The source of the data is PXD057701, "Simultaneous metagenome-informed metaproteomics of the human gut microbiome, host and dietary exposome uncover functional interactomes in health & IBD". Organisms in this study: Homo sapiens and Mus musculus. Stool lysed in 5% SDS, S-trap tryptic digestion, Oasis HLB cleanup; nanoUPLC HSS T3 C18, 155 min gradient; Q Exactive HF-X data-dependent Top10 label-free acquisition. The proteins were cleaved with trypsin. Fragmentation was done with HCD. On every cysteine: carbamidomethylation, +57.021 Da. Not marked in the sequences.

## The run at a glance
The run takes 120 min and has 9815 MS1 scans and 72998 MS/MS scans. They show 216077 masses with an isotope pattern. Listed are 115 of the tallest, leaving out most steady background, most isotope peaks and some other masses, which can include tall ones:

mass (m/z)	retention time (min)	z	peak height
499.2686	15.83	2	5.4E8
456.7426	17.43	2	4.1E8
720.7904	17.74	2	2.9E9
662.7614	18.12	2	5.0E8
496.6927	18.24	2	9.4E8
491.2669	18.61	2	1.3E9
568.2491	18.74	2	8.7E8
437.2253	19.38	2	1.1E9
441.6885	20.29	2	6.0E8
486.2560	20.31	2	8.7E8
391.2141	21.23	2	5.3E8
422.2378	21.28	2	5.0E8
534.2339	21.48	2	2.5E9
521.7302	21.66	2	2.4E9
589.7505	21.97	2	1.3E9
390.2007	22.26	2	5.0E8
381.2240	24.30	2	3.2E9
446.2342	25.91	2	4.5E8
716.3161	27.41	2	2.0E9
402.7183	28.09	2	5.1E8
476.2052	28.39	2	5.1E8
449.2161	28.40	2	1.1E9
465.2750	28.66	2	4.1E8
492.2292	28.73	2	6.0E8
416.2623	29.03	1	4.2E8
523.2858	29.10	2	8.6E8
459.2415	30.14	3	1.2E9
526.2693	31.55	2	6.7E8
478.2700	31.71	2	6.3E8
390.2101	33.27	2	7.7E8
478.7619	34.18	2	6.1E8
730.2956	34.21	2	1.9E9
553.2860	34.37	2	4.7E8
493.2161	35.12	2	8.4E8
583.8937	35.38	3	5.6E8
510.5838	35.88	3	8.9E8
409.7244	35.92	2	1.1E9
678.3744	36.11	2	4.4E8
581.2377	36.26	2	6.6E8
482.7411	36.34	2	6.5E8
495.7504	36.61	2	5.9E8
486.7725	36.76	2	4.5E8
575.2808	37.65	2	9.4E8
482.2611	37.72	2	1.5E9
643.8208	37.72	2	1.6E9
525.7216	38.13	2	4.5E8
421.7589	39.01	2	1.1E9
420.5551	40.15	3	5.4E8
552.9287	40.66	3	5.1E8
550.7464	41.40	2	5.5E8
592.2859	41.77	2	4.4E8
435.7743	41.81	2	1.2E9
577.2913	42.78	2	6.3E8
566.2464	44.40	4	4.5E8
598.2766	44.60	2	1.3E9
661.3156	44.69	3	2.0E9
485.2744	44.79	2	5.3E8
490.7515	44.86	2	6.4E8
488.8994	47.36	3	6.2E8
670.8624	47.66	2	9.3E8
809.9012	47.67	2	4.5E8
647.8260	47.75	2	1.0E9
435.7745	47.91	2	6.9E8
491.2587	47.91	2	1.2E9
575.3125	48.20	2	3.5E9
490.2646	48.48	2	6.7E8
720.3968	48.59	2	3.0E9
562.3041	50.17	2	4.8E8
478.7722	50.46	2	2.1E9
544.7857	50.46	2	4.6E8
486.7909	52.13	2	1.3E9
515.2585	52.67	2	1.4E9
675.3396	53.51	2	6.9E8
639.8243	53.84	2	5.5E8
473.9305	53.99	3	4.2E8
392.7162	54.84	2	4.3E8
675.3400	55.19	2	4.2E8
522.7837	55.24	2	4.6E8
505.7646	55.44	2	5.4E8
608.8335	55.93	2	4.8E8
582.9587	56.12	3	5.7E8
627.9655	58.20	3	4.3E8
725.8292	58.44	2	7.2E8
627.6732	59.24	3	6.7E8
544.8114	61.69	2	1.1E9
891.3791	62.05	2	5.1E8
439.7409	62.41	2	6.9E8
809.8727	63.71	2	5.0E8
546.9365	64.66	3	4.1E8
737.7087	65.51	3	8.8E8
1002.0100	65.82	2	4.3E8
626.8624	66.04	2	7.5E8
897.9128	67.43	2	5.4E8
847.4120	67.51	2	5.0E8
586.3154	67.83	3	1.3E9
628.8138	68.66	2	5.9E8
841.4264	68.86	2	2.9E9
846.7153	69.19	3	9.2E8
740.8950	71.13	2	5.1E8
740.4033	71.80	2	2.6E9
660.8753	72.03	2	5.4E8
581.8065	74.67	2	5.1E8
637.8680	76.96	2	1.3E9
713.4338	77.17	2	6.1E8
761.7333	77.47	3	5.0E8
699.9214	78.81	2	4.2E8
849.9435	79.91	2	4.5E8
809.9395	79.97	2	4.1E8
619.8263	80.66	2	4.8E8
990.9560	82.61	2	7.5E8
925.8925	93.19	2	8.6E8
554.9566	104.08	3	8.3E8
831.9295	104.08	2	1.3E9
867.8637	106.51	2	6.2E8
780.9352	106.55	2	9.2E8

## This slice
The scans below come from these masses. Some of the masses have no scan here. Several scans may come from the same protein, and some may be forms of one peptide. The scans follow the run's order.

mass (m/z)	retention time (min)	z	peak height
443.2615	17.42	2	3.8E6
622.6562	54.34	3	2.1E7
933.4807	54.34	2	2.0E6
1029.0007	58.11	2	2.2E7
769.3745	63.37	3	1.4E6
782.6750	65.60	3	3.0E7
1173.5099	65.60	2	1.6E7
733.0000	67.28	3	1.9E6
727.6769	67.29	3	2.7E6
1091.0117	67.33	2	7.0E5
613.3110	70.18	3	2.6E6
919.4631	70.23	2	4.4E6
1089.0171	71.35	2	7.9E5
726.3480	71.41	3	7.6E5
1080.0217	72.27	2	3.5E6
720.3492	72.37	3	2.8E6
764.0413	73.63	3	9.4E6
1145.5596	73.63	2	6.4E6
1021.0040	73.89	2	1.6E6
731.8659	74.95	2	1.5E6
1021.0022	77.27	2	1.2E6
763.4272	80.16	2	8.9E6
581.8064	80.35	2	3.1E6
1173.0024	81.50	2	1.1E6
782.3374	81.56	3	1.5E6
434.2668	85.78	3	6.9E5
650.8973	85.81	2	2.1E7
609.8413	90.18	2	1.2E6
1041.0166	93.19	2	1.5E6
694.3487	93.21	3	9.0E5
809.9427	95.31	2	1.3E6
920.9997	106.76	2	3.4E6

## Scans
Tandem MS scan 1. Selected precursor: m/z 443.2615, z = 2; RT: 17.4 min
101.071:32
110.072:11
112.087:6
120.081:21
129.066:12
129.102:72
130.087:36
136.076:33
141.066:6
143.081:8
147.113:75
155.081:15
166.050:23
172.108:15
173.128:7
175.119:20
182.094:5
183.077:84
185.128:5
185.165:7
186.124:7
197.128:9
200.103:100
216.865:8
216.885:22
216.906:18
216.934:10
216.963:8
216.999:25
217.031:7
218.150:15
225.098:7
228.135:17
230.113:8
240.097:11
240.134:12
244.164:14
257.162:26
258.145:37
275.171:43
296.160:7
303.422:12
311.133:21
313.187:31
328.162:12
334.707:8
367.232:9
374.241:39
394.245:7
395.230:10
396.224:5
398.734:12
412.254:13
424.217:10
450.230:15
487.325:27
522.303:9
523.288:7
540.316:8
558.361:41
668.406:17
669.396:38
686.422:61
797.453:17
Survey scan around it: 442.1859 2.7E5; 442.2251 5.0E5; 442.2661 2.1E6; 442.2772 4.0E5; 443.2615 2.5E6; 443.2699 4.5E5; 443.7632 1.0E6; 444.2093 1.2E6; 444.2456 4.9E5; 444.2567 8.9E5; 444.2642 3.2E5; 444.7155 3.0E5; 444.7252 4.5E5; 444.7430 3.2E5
Fragment assignments:
147.113  y1
275.171  y2
374.241  y3
487.325  y4
244.164  y4 2+
558.361  y5
686.422  y6
200.103  b2
328.162  b3
129.102  y1-H2O
130.087  y1-NH3
257.162  y2-H2O
258.145  y2-NH3
669.396  y6-NH3
797.453  y7-NH3
182.094  b2-H2O
183.077  b2-NH3
311.133  b3-NH3
172.108  a2
185.128  AL internal
228.135  VQ internal
313.187  QAL internal
412.254  QALV internal
101.071  imm Q
Peptide call: AQQALVQK
Estimated confidence: 95%
From: ATP synthase peripheral stalk subunit b, mitochondrial (Atp5pb, Q9CQQ7, Mus musculus)

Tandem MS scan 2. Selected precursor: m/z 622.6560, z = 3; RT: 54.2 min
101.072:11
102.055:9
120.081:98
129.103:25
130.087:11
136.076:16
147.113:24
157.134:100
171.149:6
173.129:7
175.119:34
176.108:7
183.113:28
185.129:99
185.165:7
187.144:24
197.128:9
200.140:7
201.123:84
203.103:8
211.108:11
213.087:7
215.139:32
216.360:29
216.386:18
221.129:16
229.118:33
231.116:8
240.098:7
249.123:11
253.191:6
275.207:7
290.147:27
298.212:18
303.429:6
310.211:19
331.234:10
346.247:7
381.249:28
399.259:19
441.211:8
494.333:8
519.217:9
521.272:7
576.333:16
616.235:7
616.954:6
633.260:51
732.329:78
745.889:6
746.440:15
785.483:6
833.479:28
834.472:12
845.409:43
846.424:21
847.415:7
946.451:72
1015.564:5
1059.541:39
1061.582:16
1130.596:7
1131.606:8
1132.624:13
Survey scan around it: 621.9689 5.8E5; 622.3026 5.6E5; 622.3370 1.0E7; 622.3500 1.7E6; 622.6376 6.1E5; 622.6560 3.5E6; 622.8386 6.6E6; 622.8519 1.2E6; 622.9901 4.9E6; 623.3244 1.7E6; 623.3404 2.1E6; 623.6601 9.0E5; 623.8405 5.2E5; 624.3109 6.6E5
Fragment assignments:
147.113  y1
275.207  y2
346.247  y3
576.333  y5
746.440  y7
833.479  y8
1061.582  y10
1132.624  y11
745.889  y14 2+
229.118  b2
129.103  y1-H2O
130.087  y1-NH3
211.108  b2-H2O
102.055  a1
201.123  a2
101.072  imm Q
120.081  imm F
Peptide call: EVFTEQADLSGITEAKK
Estimated confidence: 99%
From: a variant or close relative of Serine protease inhibitor A3K (Serpina3k, P07759, Mus musculus)
Probable second peptide in the scan: AILTLVNNDDR (2+), giving y1 175.119, b2 185.129, y2 290.147, b3 298.212, b4 399.259, y4 519.217, y5 633.260, y6 732.329, y7 845.409, y9 1059.541

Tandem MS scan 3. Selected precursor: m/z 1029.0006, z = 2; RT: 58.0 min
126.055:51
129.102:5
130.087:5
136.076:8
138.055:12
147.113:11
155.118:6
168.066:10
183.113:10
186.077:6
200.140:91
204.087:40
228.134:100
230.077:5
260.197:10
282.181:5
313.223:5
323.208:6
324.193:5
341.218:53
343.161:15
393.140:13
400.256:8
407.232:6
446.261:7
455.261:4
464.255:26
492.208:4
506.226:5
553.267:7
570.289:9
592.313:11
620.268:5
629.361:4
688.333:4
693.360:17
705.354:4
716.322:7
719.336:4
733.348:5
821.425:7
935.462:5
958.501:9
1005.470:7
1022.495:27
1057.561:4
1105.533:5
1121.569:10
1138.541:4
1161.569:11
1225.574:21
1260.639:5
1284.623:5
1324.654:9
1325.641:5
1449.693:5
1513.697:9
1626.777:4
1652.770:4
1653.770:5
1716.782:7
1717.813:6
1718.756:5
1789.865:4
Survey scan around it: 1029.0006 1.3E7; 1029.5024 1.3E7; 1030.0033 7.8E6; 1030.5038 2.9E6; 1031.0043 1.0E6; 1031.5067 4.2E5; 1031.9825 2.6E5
Fragment assignments:
147.113  y1
260.197  y2
407.232  y3
464.255  y4
592.313  y5
693.360  y6
821.425  y7
1138.541  y8
1225.574  y9
1324.654  y10
1716.782  y13
228.134  b2
341.218  b3
455.261  b4
570.289  b5
733.348  b6
129.102  y1-H2O
130.087  y1-NH3
400.256  y4-CH4SO
629.361  y6-CH4SO
1161.569  y9-CH4SO
1260.639  y10-CH4SO
1652.770  y13-CH4SO
323.208  b3-H2O
324.193  b3-NH3
553.267  b5-NH3
716.322  b6-NH3
200.140  a2
313.223  a3
705.354  a6
230.077  ND internal
343.161  IND internal
393.140  NDY internal
492.208  NDYV internal
506.226  INDY internal
136.076  imm Y
1653.770  y13-CH4SO M+1
Peptide call: NLINDYVSN[HexNAc]QTQGM[Oxidation]IK
Estimated confidence: 60%
Could also be: NLINDYVS[HexNAc]NQTQGM[Oxidation]IK, 15%
The site of the modification is ambiguous.
From: Serine protease inhibitor A3K (Serpina3k, P07759, Mus musculus), if the peptide is right

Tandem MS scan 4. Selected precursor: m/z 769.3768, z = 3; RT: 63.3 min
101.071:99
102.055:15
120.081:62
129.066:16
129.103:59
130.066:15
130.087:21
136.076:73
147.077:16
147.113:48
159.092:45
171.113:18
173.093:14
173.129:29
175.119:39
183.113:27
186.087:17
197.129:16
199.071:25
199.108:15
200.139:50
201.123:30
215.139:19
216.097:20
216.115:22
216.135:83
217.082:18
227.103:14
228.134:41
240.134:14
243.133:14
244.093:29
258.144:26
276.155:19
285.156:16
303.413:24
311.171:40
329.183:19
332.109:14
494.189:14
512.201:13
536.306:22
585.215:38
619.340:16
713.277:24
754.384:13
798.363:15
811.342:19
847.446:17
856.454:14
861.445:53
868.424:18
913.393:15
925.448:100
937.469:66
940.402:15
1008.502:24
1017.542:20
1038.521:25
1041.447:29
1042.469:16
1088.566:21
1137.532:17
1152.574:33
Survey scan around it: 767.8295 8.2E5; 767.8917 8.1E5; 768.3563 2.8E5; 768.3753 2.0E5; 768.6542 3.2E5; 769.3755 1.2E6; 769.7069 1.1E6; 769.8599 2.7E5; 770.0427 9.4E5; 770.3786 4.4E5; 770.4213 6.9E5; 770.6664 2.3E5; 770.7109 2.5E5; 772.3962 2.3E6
Fragment assignments:
147.113  y1
276.155  y2
536.306  y4
754.384  y6
868.424  y7
925.448  y8
1038.521  y9
1152.574  y10
201.123  b2
329.183  b3
798.363  b7
913.393  b8
1041.447  b9
129.103  y1-H2O
130.087  y1-NH3
258.144  y2-H2O
130.066  y2-NH3 2+
861.445  y8-CH4SO
183.113  b2-H2O
311.171  b3-H2O
173.129  a2
285.156  NIG internal
585.215  PEDQD internal
713.277  PEDQDQ internal
101.071  imm Q
102.055  imm E
120.081  imm F
Peptide call: LSQPEDQDQINIGNAM[Oxidation]FIEK
Estimated confidence: 90%
From: Serine protease inhibitor A3K (Serpina3k, P07759, Mus musculus) (or a close relative)

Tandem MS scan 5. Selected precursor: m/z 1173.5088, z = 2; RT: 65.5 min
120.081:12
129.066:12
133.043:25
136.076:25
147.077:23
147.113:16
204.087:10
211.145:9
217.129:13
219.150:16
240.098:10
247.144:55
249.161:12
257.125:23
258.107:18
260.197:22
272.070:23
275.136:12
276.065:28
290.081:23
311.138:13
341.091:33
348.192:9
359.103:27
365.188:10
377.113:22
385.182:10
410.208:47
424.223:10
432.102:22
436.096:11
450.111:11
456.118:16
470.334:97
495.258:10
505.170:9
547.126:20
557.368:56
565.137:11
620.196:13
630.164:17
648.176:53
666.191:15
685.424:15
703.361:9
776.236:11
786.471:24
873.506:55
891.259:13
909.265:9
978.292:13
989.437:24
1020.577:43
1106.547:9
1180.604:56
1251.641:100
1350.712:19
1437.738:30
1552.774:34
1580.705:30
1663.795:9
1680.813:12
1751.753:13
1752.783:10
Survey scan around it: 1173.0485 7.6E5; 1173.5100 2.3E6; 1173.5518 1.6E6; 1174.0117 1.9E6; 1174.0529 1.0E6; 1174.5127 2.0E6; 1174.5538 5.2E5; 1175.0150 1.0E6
Fragment assignments:
147.113  y1
260.197  y2
470.334  y4
557.368  y5
685.424  y6
786.471  y7
873.506  y8
1020.577  y9
1180.604  y10
1251.641  y11
1350.712  y12
1437.738  y13
1552.774  y14
1680.813  y15
290.081  b2
450.111  b3
565.137  b4
666.191  b5
909.265  b7
1663.795  y15-NH3
272.070  b2-H2O
432.102  b3-H2O
547.126  b4-H2O
648.176  b5-H2O
776.236  b6-H2O
891.259  b7-H2O
978.292  b8-H2O
211.145  PL internal
276.065  CD internal
359.103  CDT-H2O internal
377.113  CDT internal
436.096  CCD internal
505.170  CDTQ internal
120.081  imm F
133.043  imm C(cam)
Peptide call: ECCDTQDSVACFSTQSPLLK
Estimated confidence: 99%
From: Vitamin D-binding protein (Gc, P21614, Mus musculus)

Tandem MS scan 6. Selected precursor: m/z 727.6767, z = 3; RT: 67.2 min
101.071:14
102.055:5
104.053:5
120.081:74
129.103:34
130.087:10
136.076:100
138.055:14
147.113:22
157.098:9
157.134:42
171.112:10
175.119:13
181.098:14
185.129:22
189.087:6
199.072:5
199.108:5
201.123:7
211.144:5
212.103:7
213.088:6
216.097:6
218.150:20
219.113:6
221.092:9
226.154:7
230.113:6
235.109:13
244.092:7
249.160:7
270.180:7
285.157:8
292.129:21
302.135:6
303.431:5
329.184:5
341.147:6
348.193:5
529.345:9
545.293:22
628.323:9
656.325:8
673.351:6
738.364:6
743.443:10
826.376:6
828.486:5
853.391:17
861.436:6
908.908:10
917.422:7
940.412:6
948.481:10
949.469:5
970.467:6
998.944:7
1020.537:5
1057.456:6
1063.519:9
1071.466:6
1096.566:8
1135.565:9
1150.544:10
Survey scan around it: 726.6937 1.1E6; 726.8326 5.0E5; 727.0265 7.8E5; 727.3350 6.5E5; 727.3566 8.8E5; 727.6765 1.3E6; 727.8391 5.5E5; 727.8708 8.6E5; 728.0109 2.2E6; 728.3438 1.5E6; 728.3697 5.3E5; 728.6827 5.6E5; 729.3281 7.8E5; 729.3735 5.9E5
Fragment assignments:
147.113  y1
218.150  y2
545.293  y5
673.351  y6
948.481  y8
853.391  y15 2+
917.422  y16 2+
998.944  y17 2+
185.129  b2
348.193  b3
129.103  y1-H2O
130.087  y1-NH3
201.123  y2-NH3
329.184  y3-H2O
656.325  y6-NH3
908.908  y16-NH3 2+
157.134  a2
171.112  PT-CO internal
181.098  PT-H2O internal
199.108  PT internal
212.103  QT-H2O internal
219.113  AF internal
230.113  QT internal
292.129  YQ internal
302.135  TEA internal
101.071  imm Q
102.055  imm E
120.081  imm F
136.076  imm Y
Peptide call: ALYQTEAFTADFQQPTEAK with a sodium ion in place of a proton (+21.982 Da) (unlocalised)
Estimated confidence: 90%
From: Serine protease inhibitor A3K (Serpina3k, P07759, Mus musculus)

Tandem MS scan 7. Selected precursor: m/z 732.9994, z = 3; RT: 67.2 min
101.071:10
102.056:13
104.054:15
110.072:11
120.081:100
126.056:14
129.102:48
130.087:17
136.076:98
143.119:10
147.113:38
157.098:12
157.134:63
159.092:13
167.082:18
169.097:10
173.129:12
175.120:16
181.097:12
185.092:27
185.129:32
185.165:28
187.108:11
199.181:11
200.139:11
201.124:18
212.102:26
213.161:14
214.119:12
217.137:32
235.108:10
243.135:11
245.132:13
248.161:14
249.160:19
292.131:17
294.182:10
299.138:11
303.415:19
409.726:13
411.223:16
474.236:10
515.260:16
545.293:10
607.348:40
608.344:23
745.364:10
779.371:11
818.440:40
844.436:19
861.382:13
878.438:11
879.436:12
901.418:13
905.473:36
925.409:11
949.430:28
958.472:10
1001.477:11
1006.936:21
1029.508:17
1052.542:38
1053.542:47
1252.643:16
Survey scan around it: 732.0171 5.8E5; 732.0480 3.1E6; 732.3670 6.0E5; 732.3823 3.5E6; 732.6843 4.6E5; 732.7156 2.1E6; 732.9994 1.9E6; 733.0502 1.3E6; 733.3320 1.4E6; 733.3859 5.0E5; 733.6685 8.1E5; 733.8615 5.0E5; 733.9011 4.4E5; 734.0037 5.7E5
Fragment assignments:
147.113  y1
545.293  y5
861.382  y15 2+
925.409  y16 2+
1006.936  y17 2+
185.129  b2
129.102  y1-H2O
130.087  y1-NH3
200.139  y2-H2O
201.124  y2-NH3
157.134  a2
101.071  imm Q
102.056  imm E
120.081  imm F
136.076  imm Y
Peptide call: ALYQTEAFTADFQQPTEAK + a calcium ion in place of two protons (+37.947 Da) (site open)
Estimated confidence: 40%
From: Serine protease inhibitor A3K (Serpina3k, P07759, Mus musculus), if the peptide is right

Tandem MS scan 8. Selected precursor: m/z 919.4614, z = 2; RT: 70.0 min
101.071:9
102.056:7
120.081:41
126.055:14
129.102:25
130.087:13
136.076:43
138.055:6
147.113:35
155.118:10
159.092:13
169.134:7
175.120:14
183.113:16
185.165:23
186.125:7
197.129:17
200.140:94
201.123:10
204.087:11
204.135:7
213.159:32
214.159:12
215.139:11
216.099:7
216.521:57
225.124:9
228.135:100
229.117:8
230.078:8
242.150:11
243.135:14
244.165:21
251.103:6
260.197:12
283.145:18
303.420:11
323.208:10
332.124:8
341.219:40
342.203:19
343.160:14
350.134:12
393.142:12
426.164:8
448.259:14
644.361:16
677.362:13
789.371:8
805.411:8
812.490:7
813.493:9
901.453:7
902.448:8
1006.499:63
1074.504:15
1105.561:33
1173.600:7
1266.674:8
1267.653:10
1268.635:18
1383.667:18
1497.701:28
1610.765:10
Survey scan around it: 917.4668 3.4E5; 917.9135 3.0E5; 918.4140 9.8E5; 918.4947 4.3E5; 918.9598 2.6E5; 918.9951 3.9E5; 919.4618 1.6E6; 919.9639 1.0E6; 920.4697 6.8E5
Fragment assignments:
147.113  y1
260.197  y2
448.259  y4
677.362  y6
1006.499  y9
1105.561  y10
1268.635  y11
1383.667  y12
1497.701  y13
228.135  b2
341.219  b3
129.102  y1-H2O
130.087  y1-NH3
902.448  y8-NH3
323.208  b3-H2O
200.140  a2
230.078  ND internal
343.160  IND internal
393.142  NDY internal
101.071  imm Q
136.076  imm Y
Peptide call: NLINDYVSNQTQGMIK
Estimated confidence: 99%
From: Serine protease inhibitor A3K (Serpina3k, P07759, Mus musculus)

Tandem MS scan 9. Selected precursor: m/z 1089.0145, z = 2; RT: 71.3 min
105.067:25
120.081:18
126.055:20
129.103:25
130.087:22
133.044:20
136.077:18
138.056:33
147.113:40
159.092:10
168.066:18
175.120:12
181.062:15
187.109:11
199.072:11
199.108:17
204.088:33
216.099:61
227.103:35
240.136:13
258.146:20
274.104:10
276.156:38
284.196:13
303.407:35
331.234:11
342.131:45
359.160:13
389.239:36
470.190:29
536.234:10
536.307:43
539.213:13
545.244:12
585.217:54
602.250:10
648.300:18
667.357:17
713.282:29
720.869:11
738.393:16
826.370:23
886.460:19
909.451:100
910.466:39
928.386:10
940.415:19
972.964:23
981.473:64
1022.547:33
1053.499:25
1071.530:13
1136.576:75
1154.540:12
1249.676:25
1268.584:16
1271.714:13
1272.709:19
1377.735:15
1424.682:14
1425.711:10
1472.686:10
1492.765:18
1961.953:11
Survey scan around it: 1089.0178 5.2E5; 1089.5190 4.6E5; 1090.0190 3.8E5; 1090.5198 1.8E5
Relative to scan 4, this peptide measures about 129.09 Da lighter. Recurring here: scan 4's y1, y2 and y4.
Fragment assignments:
147.113  y1
276.156  y2
389.239  y3
536.307  y4
667.357  y5
738.393  y6
909.451  y8
1022.547  y9
1136.576  y10
1249.676  y11
1377.735  y12
1492.765  y13
1961.953  y17
981.473  y17 2+
216.099  b2
928.386  b8
1268.584  b11
129.103  y1-H2O
130.087  y1-NH3
258.146  y2-H2O
972.964  y17-NH3 2+
199.072  b2-NH3
539.213  b5-H2O
199.108  PE-CO internal
227.103  PE internal
342.131  PED internal
470.190  QPED internal
585.217  PEDQD internal
713.282  PEDQDQ internal
120.081  imm F
Peptide call: SQPEDQDQINIGNAMFIEK
Estimated confidence: 99%
From: Serine protease inhibitor A3K (Serpina3k, P07759, Mus musculus) (or a close relative)

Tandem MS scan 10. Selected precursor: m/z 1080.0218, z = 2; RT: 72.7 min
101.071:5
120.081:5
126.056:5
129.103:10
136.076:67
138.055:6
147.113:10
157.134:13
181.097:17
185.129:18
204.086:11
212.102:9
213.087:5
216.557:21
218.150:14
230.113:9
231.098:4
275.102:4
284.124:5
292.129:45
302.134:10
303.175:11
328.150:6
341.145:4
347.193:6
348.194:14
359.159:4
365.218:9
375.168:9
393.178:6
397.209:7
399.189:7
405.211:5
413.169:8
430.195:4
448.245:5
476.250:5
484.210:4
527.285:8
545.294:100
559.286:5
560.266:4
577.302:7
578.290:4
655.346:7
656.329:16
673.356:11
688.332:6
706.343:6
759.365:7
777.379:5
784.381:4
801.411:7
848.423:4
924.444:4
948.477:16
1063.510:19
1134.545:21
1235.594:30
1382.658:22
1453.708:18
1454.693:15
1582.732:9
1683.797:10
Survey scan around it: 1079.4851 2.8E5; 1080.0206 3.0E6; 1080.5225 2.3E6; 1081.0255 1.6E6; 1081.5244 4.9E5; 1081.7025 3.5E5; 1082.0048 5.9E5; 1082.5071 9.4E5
Against scan 6, the neutral mass is about 21.98 Da lighter. Shared peaks include that scan's b2, b3, y1, y2, y5, y6 and y8.
Fragment assignments:
147.113  y1
218.150  y2
347.193  y3
448.245  y4
545.294  y5
673.356  y6
801.411  y7
948.477  y8
1063.510  y9
1134.545  y10
1235.594  y11
1382.658  y12
1453.708  y13
1582.732  y14
1683.797  y15
185.129  b2
348.194  b3
476.250  b4
577.302  b5
706.343  b6
777.379  b7
924.444  b8
129.103  y1-H2O
527.285  y5-H2O
655.346  y6-H2O
656.329  y6-NH3
784.381  y7-NH3
559.286  b5-H2O
560.266  b5-NH3
688.332  b6-H2O
759.365  b7-H2O
157.134  a2
212.102  QT-H2O internal
213.087  TE-H2O internal
230.113  QT internal
231.098  TE internal
284.124  TEA-H2O internal
292.129  YQ internal
302.134  TEA internal
328.150  PTE internal
341.145  QTE-H2O internal
359.159  QTE internal
375.168  YQT-H2O internal
393.178  YQT internal
399.189  PTEA internal
405.211  LYQ internal
430.195  QTEA internal
101.071  imm Q
120.081  imm F
136.076  imm Y
Peptide call: ALYQTEAFTADFQQPTEAK
Estimated confidence: 99%
From: Serine protease inhibitor A3K (Serpina3k, P07759, Mus musculus)

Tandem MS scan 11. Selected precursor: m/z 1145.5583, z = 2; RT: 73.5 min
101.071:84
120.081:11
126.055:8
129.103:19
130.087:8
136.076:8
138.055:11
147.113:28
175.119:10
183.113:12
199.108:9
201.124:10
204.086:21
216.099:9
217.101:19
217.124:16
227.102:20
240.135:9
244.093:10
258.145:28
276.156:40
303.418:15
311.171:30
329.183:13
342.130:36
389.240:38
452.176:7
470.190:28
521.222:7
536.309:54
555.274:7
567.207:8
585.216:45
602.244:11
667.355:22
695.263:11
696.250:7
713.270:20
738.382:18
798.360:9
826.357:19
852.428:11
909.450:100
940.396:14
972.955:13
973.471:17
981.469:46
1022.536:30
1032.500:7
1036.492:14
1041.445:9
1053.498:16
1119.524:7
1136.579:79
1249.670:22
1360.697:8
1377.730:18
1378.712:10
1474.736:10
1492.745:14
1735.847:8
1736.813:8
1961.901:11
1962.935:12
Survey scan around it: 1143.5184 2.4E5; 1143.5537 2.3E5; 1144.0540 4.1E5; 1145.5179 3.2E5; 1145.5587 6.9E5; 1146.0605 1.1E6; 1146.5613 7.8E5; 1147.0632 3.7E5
Against scan 4, the neutral mass is about 16.01 Da lighter. Shared peaks include that scan's b2, b3, b7, b9, y1, y2 and y4. Shifted by that mass: scan 4's y6 to 738.382, y7 to 852.428, y8 to 909.450, y9 to 1022.536, y10 to 1136.579.
Fragment assignments:
147.113  y1
276.156  y2
389.240  y3
536.309  y4
667.355  y5
738.382  y6
852.428  y7
909.450  y8
1022.536  y9
1136.579  y10
1249.670  y11
1377.730  y12
1492.745  y13
1735.847  y15
1961.901  y17
981.469  y17 2+
201.124  b2
329.183  b3
555.274  b5
798.360  b7
1041.445  b9
129.103  y1-H2O
130.087  y1-NH3
258.145  y2-H2O
1360.697  y12-NH3
1474.736  y13-H2O
972.955  y17-NH3 2+
1036.492  y18-H2O 2+
183.113  b2-H2O
311.171  b3-H2O
1736.813  b16-H2O
199.108  PE-CO internal
216.099  SQ internal
227.102  PE internal
244.093  DQ internal
342.130  PED internal
470.190  QPED internal
585.216  PEDQD internal
713.270  PEDQDQ internal
101.071  imm Q
120.081  imm F
Peptide call: LSQPEDQDQINIGNAMFIEK
Estimated confidence: 99%
From: Serine protease inhibitor A3K (Serpina3k, P07759, Mus musculus) (or a close relative)

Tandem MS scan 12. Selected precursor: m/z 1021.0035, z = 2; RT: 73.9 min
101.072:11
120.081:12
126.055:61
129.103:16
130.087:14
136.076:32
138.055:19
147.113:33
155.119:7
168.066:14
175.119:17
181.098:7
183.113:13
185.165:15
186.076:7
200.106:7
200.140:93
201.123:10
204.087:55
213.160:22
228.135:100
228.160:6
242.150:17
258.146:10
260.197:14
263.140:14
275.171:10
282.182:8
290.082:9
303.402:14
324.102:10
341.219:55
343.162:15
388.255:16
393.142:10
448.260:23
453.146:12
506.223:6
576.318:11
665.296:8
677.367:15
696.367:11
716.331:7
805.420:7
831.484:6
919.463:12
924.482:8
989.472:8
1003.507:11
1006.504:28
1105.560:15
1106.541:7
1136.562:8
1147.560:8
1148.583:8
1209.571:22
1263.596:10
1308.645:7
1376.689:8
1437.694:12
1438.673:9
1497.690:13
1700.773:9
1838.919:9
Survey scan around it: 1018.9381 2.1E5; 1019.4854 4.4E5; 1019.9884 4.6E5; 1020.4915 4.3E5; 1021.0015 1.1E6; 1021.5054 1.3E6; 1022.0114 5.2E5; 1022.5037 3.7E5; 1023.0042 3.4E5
Against scan 8, the neutral mass is about 203.08 Da heavier. Shared peaks include scan 8's b2, b3, y1, y2, y4, y6, y9 and y10. Moved by the same mass: scan 8's y13 to 1700.773.
Fragment assignments:
147.113  y1
260.197  y2
448.260  y4
576.318  y5
677.367  y6
805.420  y7
919.463  y8
1006.504  y9
1105.560  y10
1700.773  y13
228.135  b2
341.219  b3
129.103  y1-H2O
130.087  y1-NH3
989.472  y9-NH3
200.140  a2
263.140  YV internal
101.072  imm Q
136.076  imm Y
Peptide call: NLIN[HexNAc]DYVSNQTQGMIK
Estimated confidence: 80%
From: Serine protease inhibitor A3K (Serpina3k, P07759, Mus musculus), if the peptide is right

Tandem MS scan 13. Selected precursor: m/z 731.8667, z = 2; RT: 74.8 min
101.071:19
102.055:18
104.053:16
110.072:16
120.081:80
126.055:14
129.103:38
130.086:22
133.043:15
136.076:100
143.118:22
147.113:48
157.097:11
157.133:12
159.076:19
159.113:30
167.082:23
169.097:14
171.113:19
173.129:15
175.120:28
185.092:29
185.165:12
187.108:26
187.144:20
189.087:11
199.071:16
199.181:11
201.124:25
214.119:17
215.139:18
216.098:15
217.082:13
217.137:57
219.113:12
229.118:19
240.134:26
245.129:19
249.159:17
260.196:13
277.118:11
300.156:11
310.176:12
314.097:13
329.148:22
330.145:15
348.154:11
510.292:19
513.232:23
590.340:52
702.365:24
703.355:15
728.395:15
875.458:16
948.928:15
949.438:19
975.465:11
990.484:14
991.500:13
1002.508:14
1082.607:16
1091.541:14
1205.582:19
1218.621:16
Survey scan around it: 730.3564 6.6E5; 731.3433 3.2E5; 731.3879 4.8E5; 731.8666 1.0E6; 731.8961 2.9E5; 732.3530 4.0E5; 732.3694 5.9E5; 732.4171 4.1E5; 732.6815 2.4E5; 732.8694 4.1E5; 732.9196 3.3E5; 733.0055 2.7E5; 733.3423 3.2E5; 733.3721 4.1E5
Fragment assignments:
147.113  y1
310.176  y2
510.292  y4
728.395  y6
875.458  y7
990.484  y8
1091.541  y9
1205.582  y10
159.076  b2
129.103  y1-H2O
130.086  y1-NH3
240.134  b3-H2O
120.081  imm F
136.076  imm Y
Peptide call: ASVNTDFAFSLYK
Estimated confidence: 99%
From: Serine protease inhibitor A3K (Serpina3k, P07759, Mus musculus)

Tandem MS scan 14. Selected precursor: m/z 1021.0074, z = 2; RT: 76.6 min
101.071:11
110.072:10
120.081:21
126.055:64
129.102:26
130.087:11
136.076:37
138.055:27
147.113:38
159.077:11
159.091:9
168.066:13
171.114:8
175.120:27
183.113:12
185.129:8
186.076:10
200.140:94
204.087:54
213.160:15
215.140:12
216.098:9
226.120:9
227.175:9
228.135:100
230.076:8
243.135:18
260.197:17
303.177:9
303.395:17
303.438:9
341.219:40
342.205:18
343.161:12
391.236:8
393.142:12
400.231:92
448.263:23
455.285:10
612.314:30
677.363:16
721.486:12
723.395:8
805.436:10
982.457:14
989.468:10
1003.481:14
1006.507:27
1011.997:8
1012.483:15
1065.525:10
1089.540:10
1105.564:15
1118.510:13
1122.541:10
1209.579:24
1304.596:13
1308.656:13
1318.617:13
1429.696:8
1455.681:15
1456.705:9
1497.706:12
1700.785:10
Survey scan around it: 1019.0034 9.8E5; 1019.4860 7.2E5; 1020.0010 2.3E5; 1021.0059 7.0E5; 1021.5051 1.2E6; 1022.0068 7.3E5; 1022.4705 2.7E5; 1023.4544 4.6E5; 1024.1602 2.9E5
Against scan 8, this peptide measures about 203.09 Da heavier. Recurring here: scan 8's b2, b3, y1, y2, y4, y6, y9 and y10. Moved by the same mass: that scan's y13 to 1700.785.
Fragment assignments:
147.113  y1
260.197  y2
391.236  y3
448.263  y4
677.363  y6
805.436  y7
1006.507  y9
1105.564  y10
1700.785  y13
228.135  b2
341.219  b3
1122.541  b8
129.102  y1-H2O
130.087  y1-NH3
989.468  y9-NH3
200.140  a2
1011.997  precursor-H2O 2+
1012.483  precursor-NH3 2+
101.071  imm Q
136.076  imm Y
Peptide call: NLIN[HexNAc]DYVSNQTQGMIK
Estimated confidence: 55%
Could also be: NLINDYVSN[HexNAc]QTQGMIK, 30%
The site of the modification is ambiguous.
From: Serine protease inhibitor A3K (Serpina3k, P07759, Mus musculus)

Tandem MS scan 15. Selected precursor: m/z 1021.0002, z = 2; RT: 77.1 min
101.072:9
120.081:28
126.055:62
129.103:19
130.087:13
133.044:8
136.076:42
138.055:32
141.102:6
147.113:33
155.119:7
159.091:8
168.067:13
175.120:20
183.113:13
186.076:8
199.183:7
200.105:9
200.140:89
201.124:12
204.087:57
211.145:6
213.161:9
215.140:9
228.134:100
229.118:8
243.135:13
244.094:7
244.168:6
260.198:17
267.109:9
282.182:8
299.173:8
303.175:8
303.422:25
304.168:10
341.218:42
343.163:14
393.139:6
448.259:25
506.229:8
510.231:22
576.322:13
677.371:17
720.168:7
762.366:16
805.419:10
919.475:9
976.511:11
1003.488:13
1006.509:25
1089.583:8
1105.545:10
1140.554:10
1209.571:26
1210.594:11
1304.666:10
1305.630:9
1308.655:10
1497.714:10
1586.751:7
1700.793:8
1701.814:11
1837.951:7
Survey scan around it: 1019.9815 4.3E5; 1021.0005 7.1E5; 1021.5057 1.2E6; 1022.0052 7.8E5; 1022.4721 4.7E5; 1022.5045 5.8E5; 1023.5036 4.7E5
Relative to scan 8, this peptide measures about 203.08 Da heavier. Recurring here: that scan's b2, b3, y1, y2, y4 and y6. Moved by the same mass: scan 8's y9 to 1209.571, y10 to 1308.655, y12 to 1586.751, y13 to 1700.793.
Fragment assignments:
147.113  y1
260.198  y2
448.259  y4
576.322  y5
677.371  y6
805.419  y7
919.475  y8
1209.571  y9
1308.655  y10
1586.751  y12
1700.793  y13
228.134  b2
341.218  b3
129.103  y1-H2O
130.087  y1-NH3
200.140  a2
343.163  IND internal
506.229  INDY internal
101.072  imm Q
136.076  imm Y
Peptide call: NLINDYVS[HexNAc]NQTQGMIK
Estimated confidence: 65%
Could also be: NLINDYVSN[HexNAc]QTQGMIK, 20%
The site of the modification is ambiguous.
From: Serine protease inhibitor A3K (Serpina3k, P07759, Mus musculus), if the peptide is right

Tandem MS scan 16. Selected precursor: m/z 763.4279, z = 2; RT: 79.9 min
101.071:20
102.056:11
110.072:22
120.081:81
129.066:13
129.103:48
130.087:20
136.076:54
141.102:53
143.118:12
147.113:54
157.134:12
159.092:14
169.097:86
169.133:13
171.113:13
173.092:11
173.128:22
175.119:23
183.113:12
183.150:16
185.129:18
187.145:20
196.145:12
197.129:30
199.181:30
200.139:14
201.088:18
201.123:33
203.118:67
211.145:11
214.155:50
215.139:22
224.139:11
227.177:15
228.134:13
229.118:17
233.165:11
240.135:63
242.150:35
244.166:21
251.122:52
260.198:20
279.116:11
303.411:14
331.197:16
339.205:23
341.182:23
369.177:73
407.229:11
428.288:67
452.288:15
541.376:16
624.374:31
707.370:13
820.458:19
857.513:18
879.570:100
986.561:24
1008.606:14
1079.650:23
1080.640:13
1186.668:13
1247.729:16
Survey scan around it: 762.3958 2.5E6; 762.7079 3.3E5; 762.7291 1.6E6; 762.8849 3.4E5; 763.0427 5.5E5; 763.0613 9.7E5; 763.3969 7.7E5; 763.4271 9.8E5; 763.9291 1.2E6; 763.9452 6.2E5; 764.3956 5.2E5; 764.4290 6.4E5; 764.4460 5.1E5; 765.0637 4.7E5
Fragment assignments:
147.113  y1
260.198  y2
428.288  y4
541.376  y5
879.570  y8
1008.606  y9
1079.650  y10
1247.729  y12
624.374  y12 2+
279.116  b2
129.103  y1-H2O
130.087  y1-NH3
251.122  a2
240.135  PAA internal
339.205  PLQ internal
369.177  PAAE internal
452.288  PLQL internal
101.071  imm Q
102.056  imm E
120.081  imm F
Peptide call: FMPAAEPLQLPAIK
Estimated confidence: 99%
From: Vitamin D-binding protein (Gc, P21614, Mus musculus)

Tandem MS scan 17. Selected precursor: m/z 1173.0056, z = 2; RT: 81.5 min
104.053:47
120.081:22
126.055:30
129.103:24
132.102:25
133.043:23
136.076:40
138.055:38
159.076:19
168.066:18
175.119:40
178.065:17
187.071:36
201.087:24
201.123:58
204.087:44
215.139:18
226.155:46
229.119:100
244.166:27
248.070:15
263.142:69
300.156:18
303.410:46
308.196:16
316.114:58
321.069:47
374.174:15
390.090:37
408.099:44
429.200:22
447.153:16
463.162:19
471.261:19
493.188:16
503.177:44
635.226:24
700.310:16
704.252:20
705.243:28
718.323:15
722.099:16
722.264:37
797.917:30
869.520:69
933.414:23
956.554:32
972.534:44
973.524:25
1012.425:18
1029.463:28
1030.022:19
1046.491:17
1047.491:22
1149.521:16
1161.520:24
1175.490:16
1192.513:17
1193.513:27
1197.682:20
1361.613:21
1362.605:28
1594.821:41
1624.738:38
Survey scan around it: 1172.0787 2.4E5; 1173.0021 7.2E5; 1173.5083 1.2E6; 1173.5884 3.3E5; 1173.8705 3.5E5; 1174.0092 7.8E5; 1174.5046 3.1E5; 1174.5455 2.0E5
Fragment assignments:
132.102  y1
263.142  y2
321.069  b2
408.099  b3
635.226  b5
722.264  b6
1029.463  b9
1192.513  b10
374.174  y3-H2O
390.090  b3-H2O
503.177  b4-H2O
704.252  b6-H2O
705.243  b6-NH3
1012.425  b9-NH3
1175.490  b10-NH3
133.043  a1
300.156  IDA internal
308.196  PPL internal
316.114  DAE internal
429.200  IDAE internal
447.153  DAEM internal
463.162  CSSQ internal
471.261  PPLY internal
718.323  PPLYCS internal
104.053  imm M
136.076  imm Y
Peptide call: CCSINSPPLYCSSQIDAEMI
Estimated confidence: 90%
From: Vitamin D-binding protein (Gc, P21614, Mus musculus)

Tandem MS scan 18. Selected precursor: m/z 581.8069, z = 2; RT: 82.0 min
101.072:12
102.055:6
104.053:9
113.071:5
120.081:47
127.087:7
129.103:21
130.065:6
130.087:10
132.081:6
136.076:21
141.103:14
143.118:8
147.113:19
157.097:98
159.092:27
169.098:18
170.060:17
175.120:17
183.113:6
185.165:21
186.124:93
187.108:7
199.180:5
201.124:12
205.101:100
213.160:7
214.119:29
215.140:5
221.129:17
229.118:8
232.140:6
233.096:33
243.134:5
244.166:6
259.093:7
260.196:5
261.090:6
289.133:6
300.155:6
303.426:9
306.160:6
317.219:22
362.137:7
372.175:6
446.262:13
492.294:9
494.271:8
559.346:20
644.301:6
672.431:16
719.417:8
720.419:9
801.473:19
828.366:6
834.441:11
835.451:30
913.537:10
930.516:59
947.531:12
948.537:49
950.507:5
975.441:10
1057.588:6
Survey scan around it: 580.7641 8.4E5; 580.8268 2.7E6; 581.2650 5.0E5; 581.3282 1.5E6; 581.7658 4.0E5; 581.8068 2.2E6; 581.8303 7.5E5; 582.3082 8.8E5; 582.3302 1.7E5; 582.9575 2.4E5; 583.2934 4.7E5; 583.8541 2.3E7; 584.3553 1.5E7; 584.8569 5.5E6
Fragment assignments:
147.113  y1
260.196  y2
317.219  y3
446.262  y4
559.346  y5
672.431  y6
801.473  y7
930.516  y8
233.096  b2
362.137  b3
129.103  y1-H2O
130.087  y1-NH3
205.101  a2
300.155  LEG internal
372.175  EEI internal
102.055  imm E
104.053  imm M
Peptide call: TMEEILEGLK
Estimated confidence: 99%
From: Serine protease inhibitor A3K (Serpina3k, P07759, Mus musculus)

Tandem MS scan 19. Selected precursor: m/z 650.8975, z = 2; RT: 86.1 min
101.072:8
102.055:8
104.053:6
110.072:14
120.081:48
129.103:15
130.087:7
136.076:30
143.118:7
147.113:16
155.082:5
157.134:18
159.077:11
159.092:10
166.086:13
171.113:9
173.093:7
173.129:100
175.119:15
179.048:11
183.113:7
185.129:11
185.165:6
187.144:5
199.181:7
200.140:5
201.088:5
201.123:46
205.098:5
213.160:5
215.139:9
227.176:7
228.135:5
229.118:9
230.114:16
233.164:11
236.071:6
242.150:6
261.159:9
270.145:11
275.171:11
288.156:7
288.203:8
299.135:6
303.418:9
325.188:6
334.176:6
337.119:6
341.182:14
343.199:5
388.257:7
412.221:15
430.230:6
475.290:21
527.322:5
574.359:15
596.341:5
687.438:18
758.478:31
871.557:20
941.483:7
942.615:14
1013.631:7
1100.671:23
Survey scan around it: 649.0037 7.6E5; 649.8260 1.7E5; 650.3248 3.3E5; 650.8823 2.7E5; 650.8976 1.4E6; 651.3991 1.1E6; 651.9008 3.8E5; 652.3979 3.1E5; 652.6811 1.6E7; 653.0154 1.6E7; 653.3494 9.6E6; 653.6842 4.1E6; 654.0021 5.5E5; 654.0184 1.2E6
Fragment assignments:
147.113  y1
275.171  y3
388.257  y4
475.290  y5
574.359  y6
687.438  y7
758.478  y8
871.557  y9
942.615  y10
1013.631  y11
1100.671  y12
201.123  b2
288.156  b3
430.230  b5
129.103  y1-H2O
130.087  y1-NH3
200.140  y2-H2O
183.113  b2-H2O
270.145  b3-H2O
341.182  b4-H2O
412.221  b5-H2O
596.341  b7-H2O
173.129  a2
143.118  LG-CO internal
157.134  AL-CO internal
159.077  SA internal
171.113  LG internal
185.129  AL internal
185.165  LV-CO internal
213.160  LV internal
230.114  SAA internal
242.150  LGA internal
343.199  ISAA internal
Peptide call: SISAALALVSLGAK
Estimated confidence: 90%
Could also be: SISAALAIVSLGAK, 10%
Mass alone cannot separate the I and L versions.
From: Serine protease inhibitor A3K (Serpina3k, P07759, Mus musculus) (or a close relative)

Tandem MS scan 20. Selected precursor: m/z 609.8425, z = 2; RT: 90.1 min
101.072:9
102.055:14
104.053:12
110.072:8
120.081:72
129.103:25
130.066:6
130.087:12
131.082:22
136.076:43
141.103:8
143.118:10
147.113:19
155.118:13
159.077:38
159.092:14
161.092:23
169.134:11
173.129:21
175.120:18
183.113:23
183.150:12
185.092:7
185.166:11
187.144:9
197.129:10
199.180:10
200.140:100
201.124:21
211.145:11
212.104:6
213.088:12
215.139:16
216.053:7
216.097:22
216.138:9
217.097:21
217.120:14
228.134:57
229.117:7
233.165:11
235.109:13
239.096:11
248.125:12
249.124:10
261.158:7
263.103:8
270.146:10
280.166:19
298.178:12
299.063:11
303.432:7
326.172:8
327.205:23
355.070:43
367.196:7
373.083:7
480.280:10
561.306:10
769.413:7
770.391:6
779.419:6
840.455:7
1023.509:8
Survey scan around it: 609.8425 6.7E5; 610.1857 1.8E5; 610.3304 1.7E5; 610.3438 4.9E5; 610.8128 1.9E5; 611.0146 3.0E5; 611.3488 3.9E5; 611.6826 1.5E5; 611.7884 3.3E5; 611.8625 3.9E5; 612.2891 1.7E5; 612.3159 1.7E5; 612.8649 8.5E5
Fragment assignments:
161.092  y2
248.125  y3
228.134  b2
327.205  b3
561.306  b5
840.455  b8-H2O
200.140  a2
280.166  SPL-H2O internal
298.178  SPL internal
120.081  imm F
Peptide call: NIVFSPLSISAA
Estimated confidence: 65%
From: Serine protease inhibitor A3K (Serpina3k, P07759, Mus musculus) (or a close relative), if the peptide is right

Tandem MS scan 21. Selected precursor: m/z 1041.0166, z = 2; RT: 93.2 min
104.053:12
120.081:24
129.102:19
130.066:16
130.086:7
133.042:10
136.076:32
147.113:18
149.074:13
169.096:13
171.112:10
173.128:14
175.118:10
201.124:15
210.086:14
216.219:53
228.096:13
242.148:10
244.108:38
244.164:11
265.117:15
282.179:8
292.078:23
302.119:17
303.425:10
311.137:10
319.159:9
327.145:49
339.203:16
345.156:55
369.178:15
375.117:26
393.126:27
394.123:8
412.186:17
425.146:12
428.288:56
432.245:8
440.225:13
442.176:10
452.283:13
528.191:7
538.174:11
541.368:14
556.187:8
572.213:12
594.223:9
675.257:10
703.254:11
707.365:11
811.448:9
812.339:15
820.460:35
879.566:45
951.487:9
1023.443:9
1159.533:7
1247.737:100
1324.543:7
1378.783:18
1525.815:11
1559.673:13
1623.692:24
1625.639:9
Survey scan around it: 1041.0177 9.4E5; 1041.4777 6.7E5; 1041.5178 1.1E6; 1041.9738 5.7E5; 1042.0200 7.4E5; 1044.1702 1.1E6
Against scan 16, the neutral mass is about 555.18 Da heavier. Shared peaks include that scan's y1, y4, y5, y8 and y12.
Fragment assignments:
147.113  y1
428.288  y4
541.368  y5
879.566  y8
1247.737  y12
1378.783  y13
292.078  b2
393.126  b3
556.187  b4
703.254  b5
129.102  y1-H2O
130.086  y1-NH3
375.117  b3-H2O
538.174  b4-H2O
528.191  a4
282.179  LPA internal
339.203  PLQ internal
369.178  PAAE internal
412.186  TYF internal
425.146  CTY internal
452.283  PLQL internal
104.053  imm M
120.081  imm F
133.042  imm C(cam)
136.076  imm Y
Peptide call: MCTYFMPAAEPLQLPAIK
Estimated confidence: 99%
From: Vitamin D-binding protein (Gc, P21614, Mus musculus)

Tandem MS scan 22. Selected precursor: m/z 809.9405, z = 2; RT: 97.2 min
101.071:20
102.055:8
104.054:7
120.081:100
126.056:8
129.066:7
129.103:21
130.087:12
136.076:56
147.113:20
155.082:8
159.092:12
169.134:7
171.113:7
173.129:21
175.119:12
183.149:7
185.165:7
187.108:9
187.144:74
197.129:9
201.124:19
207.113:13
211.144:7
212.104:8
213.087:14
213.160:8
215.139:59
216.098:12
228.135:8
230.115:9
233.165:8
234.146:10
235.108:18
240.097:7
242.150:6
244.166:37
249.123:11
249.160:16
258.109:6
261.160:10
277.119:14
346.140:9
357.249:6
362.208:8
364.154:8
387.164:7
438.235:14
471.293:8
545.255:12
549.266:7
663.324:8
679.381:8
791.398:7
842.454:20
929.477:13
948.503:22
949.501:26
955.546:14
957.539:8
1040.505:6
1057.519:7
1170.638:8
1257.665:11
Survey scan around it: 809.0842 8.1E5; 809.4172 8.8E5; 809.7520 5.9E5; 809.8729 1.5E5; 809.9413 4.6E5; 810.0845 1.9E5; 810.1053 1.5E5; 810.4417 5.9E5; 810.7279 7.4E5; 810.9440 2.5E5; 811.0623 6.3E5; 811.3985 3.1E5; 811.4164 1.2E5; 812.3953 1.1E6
Fragment assignments:
147.113  y1
244.166  y2
357.249  y3
471.293  y4
842.454  y7
955.546  y8
1170.638  y10
1257.665  y11
215.139  b2
362.208  b3
129.103  y1-H2O
130.087  y1-NH3
197.129  b2-H2O
187.144  a2
101.071  imm Q
102.055  imm E
120.081  imm F
Peptide call: TLFSSQIEELNLPK
Estimated confidence: 99%
From: a variant or close relative of Serine protease inhibitor A3K (Serpina3k, P07759, Mus musculus)

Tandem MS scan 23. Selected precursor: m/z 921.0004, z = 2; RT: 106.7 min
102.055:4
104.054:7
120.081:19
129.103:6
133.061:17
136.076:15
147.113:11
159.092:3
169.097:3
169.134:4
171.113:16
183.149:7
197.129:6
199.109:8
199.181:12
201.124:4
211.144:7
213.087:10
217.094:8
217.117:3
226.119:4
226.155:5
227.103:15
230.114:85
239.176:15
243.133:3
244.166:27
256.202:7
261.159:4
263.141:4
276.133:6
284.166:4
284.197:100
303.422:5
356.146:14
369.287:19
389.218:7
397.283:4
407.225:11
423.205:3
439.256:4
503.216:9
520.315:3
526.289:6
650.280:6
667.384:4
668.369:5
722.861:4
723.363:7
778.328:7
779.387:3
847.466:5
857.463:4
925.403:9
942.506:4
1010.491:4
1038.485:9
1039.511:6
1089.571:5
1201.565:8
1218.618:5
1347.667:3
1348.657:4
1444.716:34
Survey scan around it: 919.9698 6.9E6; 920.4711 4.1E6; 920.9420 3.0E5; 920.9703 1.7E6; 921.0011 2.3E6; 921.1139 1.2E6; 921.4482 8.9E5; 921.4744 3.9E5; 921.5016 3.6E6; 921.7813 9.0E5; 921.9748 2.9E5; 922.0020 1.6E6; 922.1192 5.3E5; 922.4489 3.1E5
Fragment assignments:
147.113  y1
244.166  y2
407.225  y3
520.315  y4
667.384  y5
942.506  y7
1089.571  y8
1218.618  y9
1347.667  y10
1444.716  y11
722.861  y11 2+
171.113  b2
284.197  b3
397.283  b4
129.103  y1-H2O
226.155  y2-H2O
389.218  y3-H2O
256.202  a3
369.287  a4
183.149  IP-CO internal
199.109  PE-CO internal
211.144  IP internal
227.103  PE internal
261.159  FL internal
276.133  FQ internal
356.146  PEE internal
423.205  FFQ internal
503.216  PEEF internal
650.280  PEEFF internal
102.055  imm E
120.081  imm F
136.076  imm Y
Peptide call: LGLIPEEFFQFLYPK
Estimated confidence: 99%
From: ATP synthase peripheral stalk subunit b, mitochondrial (Atp5pb, Q9CQQ7, Mus musculus)

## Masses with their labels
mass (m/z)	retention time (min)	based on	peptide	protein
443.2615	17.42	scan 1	AQQALVQK	Atp5pb
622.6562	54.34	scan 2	EVFTEQADLSGITEAKK	a variant or close relative of Serpina3k
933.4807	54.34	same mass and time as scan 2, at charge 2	EVFTEQADLSGITEAKK	a variant or close relative of Serpina3k
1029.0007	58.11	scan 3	NLINDYVSN[HexNAc]QTQGM[Oxidation]IK (uncertain)	Serpina3k, if the peptide is right
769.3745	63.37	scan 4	LSQPEDQDQINIGNAM[Oxidation]FIEK	Serpina3k (or a close relative)
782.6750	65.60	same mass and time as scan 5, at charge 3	ECCDTQDSVACFSTQSPLLK	Gc
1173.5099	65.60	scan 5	ECCDTQDSVACFSTQSPLLK	Gc
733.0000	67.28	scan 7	ALYQTEAFTADFQQPTEAK + a calcium ion in place of two protons (+37.947 Da) (site open) (only a guess)	Serpina3k, if the peptide is right
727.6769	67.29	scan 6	ALYQTEAFTADFQQPTEAK plus a sodium ion in place of a proton (+21.982 Da), site not determined	Serpina3k
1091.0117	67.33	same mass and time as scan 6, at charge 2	ALYQTEAFTADFQQPTEAK with a sodium ion in place of a proton (+21.982 Da) (unlocalised)	Serpina3k
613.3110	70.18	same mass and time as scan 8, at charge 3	NLINDYVSNQTQGMIK	Serpina3k
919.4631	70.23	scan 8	NLINDYVSNQTQGMIK	Serpina3k
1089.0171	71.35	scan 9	SQPEDQDQINIGNAMFIEK	Serpina3k (or a close relative)
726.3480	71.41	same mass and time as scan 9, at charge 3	SQPEDQDQINIGNAMFIEK	Serpina3k (or a close relative)
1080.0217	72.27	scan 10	ALYQTEAFTADFQQPTEAK	Serpina3k
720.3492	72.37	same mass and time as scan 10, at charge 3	ALYQTEAFTADFQQPTEAK	Serpina3k
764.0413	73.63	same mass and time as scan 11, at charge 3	LSQPEDQDQINIGNAMFIEK	Serpina3k (or a close relative)
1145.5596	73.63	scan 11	LSQPEDQDQINIGNAMFIEK	Serpina3k (or a close relative)
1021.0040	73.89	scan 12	NLIN[HexNAc]DYVSNQTQGMIK (uncertain)	Serpina3k, if the peptide is right
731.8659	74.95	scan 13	ASVNTDFAFSLYK	Serpina3k
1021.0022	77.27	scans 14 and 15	NLINDYVS[HexNAc]NQTQGMIK (uncertain)	Serpina3k, if the peptide is right
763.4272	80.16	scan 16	FMPAAEPLQLPAIK	Gc
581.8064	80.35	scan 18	TMEEILEGLK	Serpina3k
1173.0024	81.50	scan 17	CCSINSPPLYCSSQIDAEMI	Gc
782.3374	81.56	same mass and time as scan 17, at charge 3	CCSINSPPLYCSSQIDAEMI	Gc
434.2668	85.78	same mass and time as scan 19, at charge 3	SISAALALVSLGAK	Serpina3k (or a close relative)
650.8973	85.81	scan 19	SISAALALVSLGAK	Serpina3k (or a close relative)
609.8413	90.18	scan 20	NIVFSPLSISAA (uncertain)	Serpina3k (or a close relative), if the peptide is right
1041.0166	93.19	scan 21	MCTYFMPAAEPLQLPAIK	Gc
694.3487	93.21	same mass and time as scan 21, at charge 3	MCTYFMPAAEPLQLPAIK	Gc
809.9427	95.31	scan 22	TLFSSQIEELNLPK	a variant or close relative of Serpina3k
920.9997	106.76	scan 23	LGLIPEEFFQFLYPK	Atp5pb

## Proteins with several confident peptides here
- Scans 1 and 23: 2 peptides of ATP synthase peripheral stalk subunit b, mitochondrial (Atp5pb, Q9CQQ7, Mus musculus). These scans cover residues 56-70 and 155-162 of its 256 residues.
- Scans 2, 4, 6, 8, 9, 10, 11, 13, 14, 18, 19 and 22: 9 peptides of Serine protease inhibitor A3K (Serpina3k, P07759, Mus musculus) or of its close relatives. Scans 3, 7, 12, 15 and 20 may belong here too.
- Scans 5, 16, 17 and 21: 4 peptides of Vitamin D-binding protein (Gc, P21614, Mus musculus). These scans cover residues 310-327, 374-393 and 452-471 of its 476 residues.